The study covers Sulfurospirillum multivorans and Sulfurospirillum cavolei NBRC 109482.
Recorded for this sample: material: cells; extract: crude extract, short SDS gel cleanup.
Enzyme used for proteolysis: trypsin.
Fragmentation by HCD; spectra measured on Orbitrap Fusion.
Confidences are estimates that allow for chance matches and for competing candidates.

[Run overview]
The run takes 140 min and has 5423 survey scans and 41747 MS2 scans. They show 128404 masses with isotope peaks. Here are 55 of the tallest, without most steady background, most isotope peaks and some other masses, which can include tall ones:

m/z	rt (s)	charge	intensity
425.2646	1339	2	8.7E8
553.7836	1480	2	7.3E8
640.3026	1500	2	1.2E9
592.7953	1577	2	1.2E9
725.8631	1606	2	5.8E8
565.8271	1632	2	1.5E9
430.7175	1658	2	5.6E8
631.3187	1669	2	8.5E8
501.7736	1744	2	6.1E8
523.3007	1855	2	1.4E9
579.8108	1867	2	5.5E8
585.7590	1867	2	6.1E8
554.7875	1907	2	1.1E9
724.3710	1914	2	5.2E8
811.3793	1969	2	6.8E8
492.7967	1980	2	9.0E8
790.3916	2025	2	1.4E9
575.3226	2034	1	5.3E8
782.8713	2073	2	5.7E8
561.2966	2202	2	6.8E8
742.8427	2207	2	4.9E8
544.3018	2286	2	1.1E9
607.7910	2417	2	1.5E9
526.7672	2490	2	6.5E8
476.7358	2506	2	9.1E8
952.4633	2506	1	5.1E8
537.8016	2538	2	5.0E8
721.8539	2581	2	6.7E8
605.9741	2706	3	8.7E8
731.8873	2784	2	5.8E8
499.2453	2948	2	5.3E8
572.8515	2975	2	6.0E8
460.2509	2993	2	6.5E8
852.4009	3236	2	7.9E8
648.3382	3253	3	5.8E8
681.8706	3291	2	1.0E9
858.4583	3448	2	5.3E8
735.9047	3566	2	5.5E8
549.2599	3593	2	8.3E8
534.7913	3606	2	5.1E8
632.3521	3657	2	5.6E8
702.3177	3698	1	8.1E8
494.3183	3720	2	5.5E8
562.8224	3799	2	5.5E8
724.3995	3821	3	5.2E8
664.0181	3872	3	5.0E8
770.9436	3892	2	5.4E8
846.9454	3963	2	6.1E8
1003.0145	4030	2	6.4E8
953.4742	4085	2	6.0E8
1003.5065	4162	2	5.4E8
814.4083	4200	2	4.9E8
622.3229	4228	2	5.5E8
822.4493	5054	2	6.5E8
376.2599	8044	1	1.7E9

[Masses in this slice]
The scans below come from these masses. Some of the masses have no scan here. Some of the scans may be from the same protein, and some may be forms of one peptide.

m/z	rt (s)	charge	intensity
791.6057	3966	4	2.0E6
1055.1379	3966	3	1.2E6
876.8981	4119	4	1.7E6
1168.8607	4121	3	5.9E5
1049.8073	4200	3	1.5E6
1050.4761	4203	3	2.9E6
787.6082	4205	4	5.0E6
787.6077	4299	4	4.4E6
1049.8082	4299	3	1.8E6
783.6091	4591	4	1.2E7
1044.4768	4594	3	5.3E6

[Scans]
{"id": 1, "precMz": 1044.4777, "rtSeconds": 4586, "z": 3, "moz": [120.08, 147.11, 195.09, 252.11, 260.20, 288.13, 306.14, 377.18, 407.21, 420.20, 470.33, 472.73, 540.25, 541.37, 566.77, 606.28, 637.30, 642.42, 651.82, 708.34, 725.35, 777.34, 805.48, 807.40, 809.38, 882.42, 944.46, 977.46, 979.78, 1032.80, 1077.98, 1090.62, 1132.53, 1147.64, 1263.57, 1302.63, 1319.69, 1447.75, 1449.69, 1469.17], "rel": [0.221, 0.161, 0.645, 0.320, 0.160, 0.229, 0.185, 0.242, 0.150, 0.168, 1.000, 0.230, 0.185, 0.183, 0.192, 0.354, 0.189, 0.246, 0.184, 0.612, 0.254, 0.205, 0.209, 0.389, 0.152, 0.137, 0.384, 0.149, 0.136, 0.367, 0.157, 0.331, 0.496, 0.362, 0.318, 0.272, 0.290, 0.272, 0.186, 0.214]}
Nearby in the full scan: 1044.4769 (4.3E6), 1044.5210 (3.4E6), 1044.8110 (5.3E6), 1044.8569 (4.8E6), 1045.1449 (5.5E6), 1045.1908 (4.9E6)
Putative peptide: GHGPAWGNSLFEDNAEFGLGMHVATETMR - 99%
From: Pyruvate-ferredoxin/flavodoxin oxidoreductase (por, A0AA86AQI5)
Labelled peaks:
407.21 → y3
637.30 → y5
708.34 → y6
807.40 → y7
944.46 → y8
472.73 → y8++
1132.53 → y10
566.77 → y10++
1302.63 → y12
651.82 → y12++
1449.69 → y13
725.35 → y13++
882.42 → y16++
1077.98 → y19++
1263.57 → y23++
1469.17 → y27++
979.78 → y27+++
195.09 → b2
252.11 → b3
420.20 → b5
606.28 → b6
777.34 → b8
977.46 → b10
120.08 → F immonium
Probable co-eluting peptide: ASFAYSTVSDDQSVLLGAGNGPSTYTAPLIK [z=3] - y1 147.11, y2 260.20, b3 306.14, b4 377.18, y4 470.33, b5 540.25, y5 541.37, y6 642.42, y7 805.48, y10 1090.62, y11 1147.64

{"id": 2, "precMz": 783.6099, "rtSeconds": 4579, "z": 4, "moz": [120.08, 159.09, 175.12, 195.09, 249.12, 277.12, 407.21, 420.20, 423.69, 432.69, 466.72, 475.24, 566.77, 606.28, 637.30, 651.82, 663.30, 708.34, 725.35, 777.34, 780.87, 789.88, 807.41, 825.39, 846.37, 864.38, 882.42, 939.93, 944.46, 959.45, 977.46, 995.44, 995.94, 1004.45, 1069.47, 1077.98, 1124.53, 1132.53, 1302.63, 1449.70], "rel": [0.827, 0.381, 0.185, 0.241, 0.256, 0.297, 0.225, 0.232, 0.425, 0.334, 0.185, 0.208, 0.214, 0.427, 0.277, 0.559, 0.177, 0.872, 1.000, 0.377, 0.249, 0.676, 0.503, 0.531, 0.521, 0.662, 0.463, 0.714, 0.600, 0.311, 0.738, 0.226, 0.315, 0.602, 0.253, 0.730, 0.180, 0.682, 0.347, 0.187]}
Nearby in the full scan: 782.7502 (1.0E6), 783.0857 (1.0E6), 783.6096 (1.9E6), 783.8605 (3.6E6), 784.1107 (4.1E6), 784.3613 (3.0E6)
The same neutral mass as scan 1, at another charge and at about the same time. The peaks in common include that scan's y10, y10++, y12, y12++, y13, y13++, y16++ and y19++.
Putative peptide: GHGPAWGNSLFEDNAEFGLGMHVATETMR - 99%
From: Pyruvate-ferredoxin/flavodoxin oxidoreductase (por, A0AA86AQI5)
Labelled peaks:
175.12 → y1
407.21 → y3
637.30 → y5
708.34 → y6
807.41 → y7
944.46 → y8
1132.53 → y10
566.77 → y10++
1302.63 → y12
651.82 → y12++
1449.70 → y13
725.35 → y13++
789.88 → y14++
825.39 → y15++
882.42 → y16++
939.93 → y17++
1004.45 → y18++
1077.98 → y19++
195.09 → b2
420.20 → b5
606.28 → b6
663.30 → b7
777.34 → b8
864.38 → b9
432.69 → b9++
977.46 → b10
1124.53 → b11
780.87 → y14-H2O++
995.44 → y18-H2O++
995.94 → y18-NH3++
1069.47 → y19-NH3++
846.37 → b9-H2O
423.69 → b9-H2O++
959.45 → b10-H2O
249.12 → internal FE-CO
277.12 → internal FE
120.08 → F immonium
159.09 → W immonium

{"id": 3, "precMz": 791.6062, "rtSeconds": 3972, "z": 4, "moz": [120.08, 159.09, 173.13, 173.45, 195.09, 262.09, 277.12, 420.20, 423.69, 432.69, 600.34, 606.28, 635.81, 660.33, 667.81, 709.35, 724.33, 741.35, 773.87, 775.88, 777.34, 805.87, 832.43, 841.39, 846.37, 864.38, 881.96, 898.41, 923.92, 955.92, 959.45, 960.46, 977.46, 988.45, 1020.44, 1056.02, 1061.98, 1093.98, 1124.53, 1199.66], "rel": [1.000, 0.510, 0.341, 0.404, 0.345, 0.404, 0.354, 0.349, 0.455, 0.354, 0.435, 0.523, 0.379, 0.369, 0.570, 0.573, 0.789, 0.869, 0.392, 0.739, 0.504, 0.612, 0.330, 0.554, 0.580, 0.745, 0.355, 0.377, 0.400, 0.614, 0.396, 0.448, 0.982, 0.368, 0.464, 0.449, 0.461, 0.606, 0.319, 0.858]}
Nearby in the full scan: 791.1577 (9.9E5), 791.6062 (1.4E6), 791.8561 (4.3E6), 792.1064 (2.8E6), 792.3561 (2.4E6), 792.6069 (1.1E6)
Compared with scan 1, this peptide measures about 31.98 Da heavier. The peaks in common include that scan's b2, b5, b6, b8 and b10. Shifted by that mass, divided by the ion's charge: scan 1's y12++ to 667.81, y13++ to 741.35, y16++ to 898.41, y19++ to 1093.98.
Putative peptide: GHGPAWGNSLFEDNAEFGLGM[Oxidation]HVATETM[Oxidation]R - 99%
From: Pyruvate-ferredoxin/flavodoxin oxidoreductase (por, A0AA86AQI5)
Labelled peaks:
724.33 → y6
960.46 → y8
667.81 → y12++
741.35 → y13++
805.87 → y14++
841.39 → y15++
898.41 → y16++
955.92 → y17++
1020.44 → y18++
1093.98 → y19++
195.09 → b2
420.20 → b5
606.28 → b6
777.34 → b8
864.38 → b9
432.69 → b9++
977.46 → b10
1124.53 → b11
660.33 → y6-CH4SO
635.81 → y12-CH4SO++
709.35 → y13-CH4SO++
773.87 → y14-CH4SO++
923.92 → y17-CH4SO++
988.45 → y18-CH4SO++
1061.98 → y19-CH4SO++
846.37 → b9-H2O
423.69 → b9-H2O++
959.45 → b10-H2O
277.12 → internal FE
120.08 → F immonium
159.09 → W immonium

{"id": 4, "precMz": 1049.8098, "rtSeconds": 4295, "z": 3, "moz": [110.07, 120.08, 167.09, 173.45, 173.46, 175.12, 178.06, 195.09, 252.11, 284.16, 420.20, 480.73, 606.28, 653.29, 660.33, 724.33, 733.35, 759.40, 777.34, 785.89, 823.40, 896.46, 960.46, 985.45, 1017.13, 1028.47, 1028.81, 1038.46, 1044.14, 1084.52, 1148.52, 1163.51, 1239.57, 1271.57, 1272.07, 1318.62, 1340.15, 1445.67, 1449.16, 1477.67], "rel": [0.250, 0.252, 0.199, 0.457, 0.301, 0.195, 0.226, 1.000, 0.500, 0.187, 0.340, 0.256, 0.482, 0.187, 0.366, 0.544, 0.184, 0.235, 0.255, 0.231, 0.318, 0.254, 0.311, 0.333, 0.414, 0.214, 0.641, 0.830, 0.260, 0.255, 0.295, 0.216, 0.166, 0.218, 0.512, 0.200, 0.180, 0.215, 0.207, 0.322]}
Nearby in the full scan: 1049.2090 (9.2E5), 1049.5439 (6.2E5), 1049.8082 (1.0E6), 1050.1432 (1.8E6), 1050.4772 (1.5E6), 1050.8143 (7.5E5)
Relative to scan 3, this peptide measures about 15.99 Da lighter. The peaks in common include that scan's b2, b5, b6, b8, y6 and y8. Shifted by that mass, divided by the ion's charge: scan 3's y13++ to 733.35.
Putative peptide: GHGPAWGNSLFEDNAEFGLGMHVATETM[Oxidation]R - 90%
From: Pyruvate-ferredoxin/flavodoxin oxidoreductase (por, A0AA86AQI5)
Labelled peaks:
175.12 → y1
653.29 → y5
724.33 → y6
823.40 → y7
960.46 → y8
480.73 → y8++
1148.52 → y10
1318.62 → y12
733.35 → y13++
1271.57 → y23++
195.09 → b2
252.11 → b3
420.20 → b5
606.28 → b6
777.34 → b8
660.33 → y6-CH4SO
759.40 → y7-CH4SO
896.46 → y8-CH4SO
1084.52 → y10-CH4SO
1239.57 → y23-CH4SO++
167.09 → a2
1028.47 → precursor-CH4SO+++
1044.14 → precursor-NH3+++
110.07 → H immonium
120.08 → F immonium
1028.81 → precursor-CH4SO+++ M+1
1272.07 → y23++ M+1

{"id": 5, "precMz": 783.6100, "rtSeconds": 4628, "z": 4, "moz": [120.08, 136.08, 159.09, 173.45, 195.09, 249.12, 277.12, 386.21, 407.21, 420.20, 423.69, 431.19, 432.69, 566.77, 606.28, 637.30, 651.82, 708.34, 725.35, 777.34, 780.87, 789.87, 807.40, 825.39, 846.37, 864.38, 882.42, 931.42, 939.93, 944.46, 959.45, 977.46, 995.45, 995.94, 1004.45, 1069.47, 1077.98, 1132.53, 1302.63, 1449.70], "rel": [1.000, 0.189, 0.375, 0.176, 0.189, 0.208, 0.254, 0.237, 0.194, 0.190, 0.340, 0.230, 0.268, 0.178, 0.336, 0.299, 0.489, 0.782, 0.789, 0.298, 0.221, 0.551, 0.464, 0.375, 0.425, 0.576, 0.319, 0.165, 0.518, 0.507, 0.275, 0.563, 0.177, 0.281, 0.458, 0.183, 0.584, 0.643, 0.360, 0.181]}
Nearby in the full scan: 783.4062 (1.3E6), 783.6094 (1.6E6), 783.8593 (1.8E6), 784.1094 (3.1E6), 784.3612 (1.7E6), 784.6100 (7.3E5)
Same neutral mass as scan 1, at another charge. Recurring here: scan 1's y10, y10++, y12, y12++, y13, y13++, y16++ and y19++.
Putative peptide: GHGPAWGNSLFEDNAEFGLGMHVATETMR - 99%
From: Pyruvate-ferredoxin/flavodoxin oxidoreductase (por, A0AA86AQI5)
Labelled peaks:
407.21 → y3
637.30 → y5
708.34 → y6
807.40 → y7
944.46 → y8
1132.53 → y10
566.77 → y10++
1302.63 → y12
651.82 → y12++
1449.70 → y13
725.35 → y13++
789.87 → y14++
825.39 → y15++
882.42 → y16++
939.93 → y17++
1004.45 → y18++
1077.98 → y19++
195.09 → b2
420.20 → b5
606.28 → b6
777.34 → b8
864.38 → b9
432.69 → b9++
977.46 → b10
780.87 → y14-H2O++
931.42 → y17-NH3++
995.45 → y18-H2O++
995.94 → y18-NH3++
1069.47 → y19-NH3++
846.37 → b9-H2O
423.69 → b9-H2O++
959.45 → b10-H2O
249.12 → internal FE-CO
277.12 → internal FE
120.08 → F immonium
159.09 → W immonium

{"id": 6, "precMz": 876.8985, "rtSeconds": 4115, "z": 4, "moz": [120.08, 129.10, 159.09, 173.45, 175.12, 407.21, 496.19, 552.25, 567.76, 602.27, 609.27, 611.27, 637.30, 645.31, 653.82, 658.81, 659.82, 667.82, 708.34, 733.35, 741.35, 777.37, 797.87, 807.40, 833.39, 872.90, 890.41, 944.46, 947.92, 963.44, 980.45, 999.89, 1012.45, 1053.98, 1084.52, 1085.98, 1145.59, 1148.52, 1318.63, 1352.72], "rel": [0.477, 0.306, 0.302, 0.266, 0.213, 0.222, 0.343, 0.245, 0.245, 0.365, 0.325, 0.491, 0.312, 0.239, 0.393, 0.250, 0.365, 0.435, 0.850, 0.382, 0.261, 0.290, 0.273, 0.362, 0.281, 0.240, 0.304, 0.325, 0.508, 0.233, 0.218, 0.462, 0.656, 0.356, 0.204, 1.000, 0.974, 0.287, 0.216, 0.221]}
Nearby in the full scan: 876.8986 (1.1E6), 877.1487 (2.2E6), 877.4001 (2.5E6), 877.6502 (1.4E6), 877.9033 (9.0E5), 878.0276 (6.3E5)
Relative to scan 4, the neutral mass is about 357.16 Da heavier. Shared peaks include that scan's y1, y10, y12 and y13++. Shifted by that mass: scan 4's b2 to 552.25 (b5 here), b3 to 609.27 (b6 here), b5 to 777.37 (b8 here), b6 to 963.44 (b9 here).
Putative peptide: NDKGHGPAWGNSLFEDNAEFGLGM[Oxidation]HVATETMR - 99%
From: Pyruvate-ferredoxin/flavodoxin oxidoreductase (por, A0AA86AQI5)
Labelled peaks:
175.12 → y1
407.21 → y3
637.30 → y5
708.34 → y6
807.40 → y7
944.46 → y8
1148.52 → y10
1318.63 → y12
659.82 → y12++
733.35 → y13++
797.87 → y14++
833.39 → y15++
890.41 → y16++
947.92 → y17++
1012.45 → y18++
1085.98 → y19++
552.25 → b5
609.27 → b6
777.37 → b8
963.44 → b9
567.76 → b11++
611.27 → b12++
667.82 → b13++
741.35 → b14++
1084.52 → y10-CH4SO
980.45 → y18-CH4SO++
1053.98 → y19-CH4SO++
602.27 → b12-H2O++
658.81 → b13-H2O++
120.08 → F immonium
159.09 → W immonium

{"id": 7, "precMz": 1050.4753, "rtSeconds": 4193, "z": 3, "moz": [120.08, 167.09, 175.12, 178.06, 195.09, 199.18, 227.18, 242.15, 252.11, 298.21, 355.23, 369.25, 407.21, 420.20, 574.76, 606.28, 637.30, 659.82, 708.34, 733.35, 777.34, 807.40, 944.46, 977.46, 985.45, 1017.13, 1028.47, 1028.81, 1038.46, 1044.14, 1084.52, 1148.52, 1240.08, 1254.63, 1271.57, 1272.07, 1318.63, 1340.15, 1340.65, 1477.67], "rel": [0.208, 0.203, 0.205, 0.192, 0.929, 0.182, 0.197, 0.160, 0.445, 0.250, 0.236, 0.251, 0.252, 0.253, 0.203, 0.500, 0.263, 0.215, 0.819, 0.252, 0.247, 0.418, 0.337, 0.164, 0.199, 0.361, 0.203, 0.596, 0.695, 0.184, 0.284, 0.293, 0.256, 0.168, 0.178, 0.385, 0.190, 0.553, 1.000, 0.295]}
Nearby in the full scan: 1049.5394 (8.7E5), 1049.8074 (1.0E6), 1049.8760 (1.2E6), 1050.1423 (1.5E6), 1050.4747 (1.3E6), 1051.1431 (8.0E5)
Putative peptide: GHGPAWGNSLFEDNAEFGLGM[Oxidation]HVATETMR isolated at M+2 - 95%
From: Pyruvate-ferredoxin/flavodoxin oxidoreductase (por, A0AA86AQI5)
Labelled peaks:
175.12 → y1
407.21 → y3
637.30 → y5
708.34 → y6
807.40 → y7
944.46 → y8
1148.52 → y10
574.76 → y10++
1318.63 → y12
659.82 → y12++
733.35 → y13++
1271.57 → y23++
195.09 → b2
252.11 → b3
420.20 → b5
606.28 → b6
777.34 → b8
977.46 → b10
1084.52 → y10-CH4SO
1254.63 → y12-CH4SO
167.09 → a2
1028.47 → precursor-CH4SO+++
1044.14 → precursor-NH3+++
120.08 → F immonium
1028.81 → precursor-CH4SO+++ M+1
1272.07 → y23++ M+1

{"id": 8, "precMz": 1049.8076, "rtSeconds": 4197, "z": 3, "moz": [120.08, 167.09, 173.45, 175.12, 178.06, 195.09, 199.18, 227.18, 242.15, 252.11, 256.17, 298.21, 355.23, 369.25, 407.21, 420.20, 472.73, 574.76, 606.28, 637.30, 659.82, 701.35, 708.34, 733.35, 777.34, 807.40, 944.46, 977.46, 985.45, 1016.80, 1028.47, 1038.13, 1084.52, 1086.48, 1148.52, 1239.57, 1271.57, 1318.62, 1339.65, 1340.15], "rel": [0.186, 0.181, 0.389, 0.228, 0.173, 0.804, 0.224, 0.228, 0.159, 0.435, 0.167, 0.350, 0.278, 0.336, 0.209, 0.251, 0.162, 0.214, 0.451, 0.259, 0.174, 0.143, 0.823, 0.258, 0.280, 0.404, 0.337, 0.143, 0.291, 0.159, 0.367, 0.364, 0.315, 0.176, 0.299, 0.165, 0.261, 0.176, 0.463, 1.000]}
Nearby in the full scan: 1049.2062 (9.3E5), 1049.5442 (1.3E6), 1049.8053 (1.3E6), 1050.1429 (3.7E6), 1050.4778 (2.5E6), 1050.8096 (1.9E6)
The same precursor as scan 4, but 2 min earlier. A modification may sit on another residue here, which would move the fragments between the two sites. Shared peaks include that scan's b5, b6, b8, y1, y10, y12, y13++ and y23++.
Putative peptide: GHGPAWGNSLFEDNAEFGLGM[Oxidation]HVATETMR - 99%
From: Pyruvate-ferredoxin/flavodoxin oxidoreductase (por, A0AA86AQI5)
Labelled peaks:
175.12 → y1
407.21 → y3
637.30 → y5
708.34 → y6
807.40 → y7
944.46 → y8
472.73 → y8++
1148.52 → y10
574.76 → y10++
1318.62 → y12
659.82 → y12++
733.35 → y13++
1271.57 → y23++
195.09 → b2
252.11 → b3
420.20 → b5
606.28 → b6
777.34 → b8
977.46 → b10
1084.52 → y10-CH4SO
701.35 → y13-CH4SO++
1239.57 → y23-CH4SO++
167.09 → a2
1028.47 → precursor-CH4SO+++
120.08 → F immonium

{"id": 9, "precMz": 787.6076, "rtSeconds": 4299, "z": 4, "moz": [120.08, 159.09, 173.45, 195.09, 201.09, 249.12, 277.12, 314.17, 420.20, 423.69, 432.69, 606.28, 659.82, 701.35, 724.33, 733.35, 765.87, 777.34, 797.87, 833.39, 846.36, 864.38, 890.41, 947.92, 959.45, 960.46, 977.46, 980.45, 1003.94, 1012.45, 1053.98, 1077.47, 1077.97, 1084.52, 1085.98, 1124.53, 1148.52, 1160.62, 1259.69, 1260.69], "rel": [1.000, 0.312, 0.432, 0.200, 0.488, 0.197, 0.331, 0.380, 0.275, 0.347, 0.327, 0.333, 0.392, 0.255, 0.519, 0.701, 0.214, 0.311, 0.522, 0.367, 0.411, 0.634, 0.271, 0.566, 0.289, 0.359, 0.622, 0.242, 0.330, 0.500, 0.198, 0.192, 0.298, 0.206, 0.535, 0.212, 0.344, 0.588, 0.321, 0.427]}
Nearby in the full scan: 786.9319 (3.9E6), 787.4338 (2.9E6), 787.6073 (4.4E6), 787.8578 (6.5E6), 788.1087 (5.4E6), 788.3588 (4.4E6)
Same neutral mass as scan 8, in a different charge state, but 2 min later. A modification may sit on another residue here, which would move the fragments between the two sites. Shared peaks include scan 8's b2, b5, b6, b8, b10, y10, y12++ and y13++.
Putative peptide: GHGPAWGNSLFEDNAEFGLGMHVATETM[Oxidation]R - 99%
From: Pyruvate-ferredoxin/flavodoxin oxidoreductase (por, A0AA86AQI5)
Labelled peaks:
724.33 → y6
960.46 → y8
1148.52 → y10
659.82 → y12++
733.35 → y13++
797.87 → y14++
833.39 → y15++
890.41 → y16++
947.92 → y17++
1012.45 → y18++
1085.98 → y19++
195.09 → b2
420.20 → b5
606.28 → b6
777.34 → b8
864.38 → b9
432.69 → b9++
977.46 → b10
1124.53 → b11
1084.52 → y10-CH4SO
701.35 → y13-CH4SO++
765.87 → y14-CH4SO++
980.45 → y18-CH4SO++
1003.94 → y18-NH3++
1053.98 → y19-CH4SO++
1077.47 → y19-NH3++
846.36 → b9-H2O
423.69 → b9-H2O++
959.45 → b10-H2O
201.09 → internal AE
249.12 → internal FE-CO
277.12 → internal FE
120.08 → F immonium
159.09 → W immonium
1077.97 → y19-NH3++ M+1

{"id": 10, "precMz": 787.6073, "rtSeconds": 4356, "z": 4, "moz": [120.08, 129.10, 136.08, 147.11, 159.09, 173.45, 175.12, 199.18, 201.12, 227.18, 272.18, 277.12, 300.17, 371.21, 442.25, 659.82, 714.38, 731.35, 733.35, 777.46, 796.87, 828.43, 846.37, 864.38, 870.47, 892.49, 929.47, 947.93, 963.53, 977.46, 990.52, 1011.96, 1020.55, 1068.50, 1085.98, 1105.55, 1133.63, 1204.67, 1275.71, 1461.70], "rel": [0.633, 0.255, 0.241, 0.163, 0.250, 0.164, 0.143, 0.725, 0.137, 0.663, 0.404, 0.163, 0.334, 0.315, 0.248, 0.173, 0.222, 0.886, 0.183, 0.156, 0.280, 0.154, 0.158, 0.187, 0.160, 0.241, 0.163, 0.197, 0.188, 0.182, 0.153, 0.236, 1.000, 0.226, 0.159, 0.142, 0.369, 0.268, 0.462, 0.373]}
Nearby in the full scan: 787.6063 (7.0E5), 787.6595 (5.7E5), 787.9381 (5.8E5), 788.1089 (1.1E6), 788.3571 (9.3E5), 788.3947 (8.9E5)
Putative peptide: GHGPAWGNSLFEDNAEFGLGM[Oxidation]HVATETMR - 50% / GHGPAWGNSLFEDNAEFGLGMHVATETM[Oxidation]R - 10% / another sequence or form - 40%
From: Pyruvate-ferredoxin/flavodoxin oxidoreductase (por, A0AA86AQI5), if the peptide is right
Labelled peaks, taking the likeliest candidate:
175.12 → y1
659.82 → y12++
733.35 → y13++
947.93 → y17++
1085.98 → y19++
864.38 → b9
977.46 → b10
846.37 → b9-H2O
120.08 → F immonium
159.09 → W immonium

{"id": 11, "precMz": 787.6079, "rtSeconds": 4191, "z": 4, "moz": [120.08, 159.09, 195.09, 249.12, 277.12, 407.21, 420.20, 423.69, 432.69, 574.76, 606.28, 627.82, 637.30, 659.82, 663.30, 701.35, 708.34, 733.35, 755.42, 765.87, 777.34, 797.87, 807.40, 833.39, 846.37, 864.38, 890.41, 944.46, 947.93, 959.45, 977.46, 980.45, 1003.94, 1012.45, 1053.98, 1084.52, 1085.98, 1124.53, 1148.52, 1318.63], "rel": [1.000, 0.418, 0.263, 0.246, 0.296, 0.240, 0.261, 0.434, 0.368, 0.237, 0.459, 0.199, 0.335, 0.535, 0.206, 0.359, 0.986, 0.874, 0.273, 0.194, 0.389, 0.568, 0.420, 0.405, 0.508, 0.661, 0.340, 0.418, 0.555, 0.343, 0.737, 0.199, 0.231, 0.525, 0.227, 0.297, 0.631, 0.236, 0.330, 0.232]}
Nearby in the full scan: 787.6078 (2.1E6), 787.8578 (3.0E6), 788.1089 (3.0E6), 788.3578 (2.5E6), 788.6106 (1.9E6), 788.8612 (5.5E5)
Same precursor as scan 9, but 2 min earlier. A modification may sit on another residue here, which would move the fragments between the two sites. The peaks in common include scan 9's y12++, y13++, y14++, y15++, y16++, y17++, y18++ and y19++.
Putative peptide: GHGPAWGNSLFEDNAEFGLGM[Oxidation]HVATETMR - 99%
From: Pyruvate-ferredoxin/flavodoxin oxidoreductase (por, A0AA86AQI5)
Labelled peaks:
407.21 → y3
637.30 → y5
708.34 → y6
807.40 → y7
944.46 → y8
1148.52 → y10
574.76 → y10++
1318.63 → y12
659.82 → y12++
733.35 → y13++
797.87 → y14++
833.39 → y15++
890.41 → y16++
947.93 → y17++
1012.45 → y18++
1085.98 → y19++
195.09 → b2
420.20 → b5
606.28 → b6
663.30 → b7
777.34 → b8
864.38 → b9
432.69 → b9++
977.46 → b10
1124.53 → b11
1084.52 → y10-CH4SO
627.82 → y12-CH4SO++
701.35 → y13-CH4SO++
765.87 → y14-CH4SO++
980.45 → y18-CH4SO++
1003.94 → y18-NH3++
1053.98 → y19-CH4SO++
846.37 → b9-H2O
423.69 → b9-H2O++
959.45 → b10-H2O
249.12 → internal FE-CO
277.12 → internal FE
120.08 → F immonium
159.09 → W immonium

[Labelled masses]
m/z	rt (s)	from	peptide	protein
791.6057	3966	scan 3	GHGPAWGNSLFEDNAEFGLGM[Oxidation]HVATETM[Oxidation]R	por
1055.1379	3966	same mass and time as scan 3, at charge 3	GHGPAWGNSLFEDNAEFGLGM[Oxidation]HVATETM[Oxidation]R	por
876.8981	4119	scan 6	NDKGHGPAWGNSLFEDNAEFGLGM[Oxidation]HVATETMR	por
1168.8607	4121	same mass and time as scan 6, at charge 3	NDKGHGPAWGNSLFEDNAEFGLGM[Oxidation]HVATETMR	por
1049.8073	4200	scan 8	GHGPAWGNSLFEDNAEFGLGM[Oxidation]HVATETMR	por
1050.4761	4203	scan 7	GHGPAWGNSLFEDNAEFGLGM[Oxidation]HVATETMR isolated at M+2	por
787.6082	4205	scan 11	GHGPAWGNSLFEDNAEFGLGM[Oxidation]HVATETMR	por
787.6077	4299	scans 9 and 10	GHGPAWGNSLFEDNAEFGLGMHVATETM[Oxidation]R	por
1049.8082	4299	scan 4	GHGPAWGNSLFEDNAEFGLGMHVATETM[Oxidation]R	por
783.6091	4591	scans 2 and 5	GHGPAWGNSLFEDNAEFGLGMHVATETMR	por
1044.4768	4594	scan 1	GHGPAWGNSLFEDNAEFGLGMHVATETMR	por

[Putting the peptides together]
- Scans 1, 2, 3, 4, 5, 6, 7, 8, 9 and 11: 2 peptides of Pyruvate-ferredoxin/flavodoxin oxidoreductase (por, A0AA86AQI5). These scans cover residues 864-895 of its 1187 residues. Scan 10 may belong here too.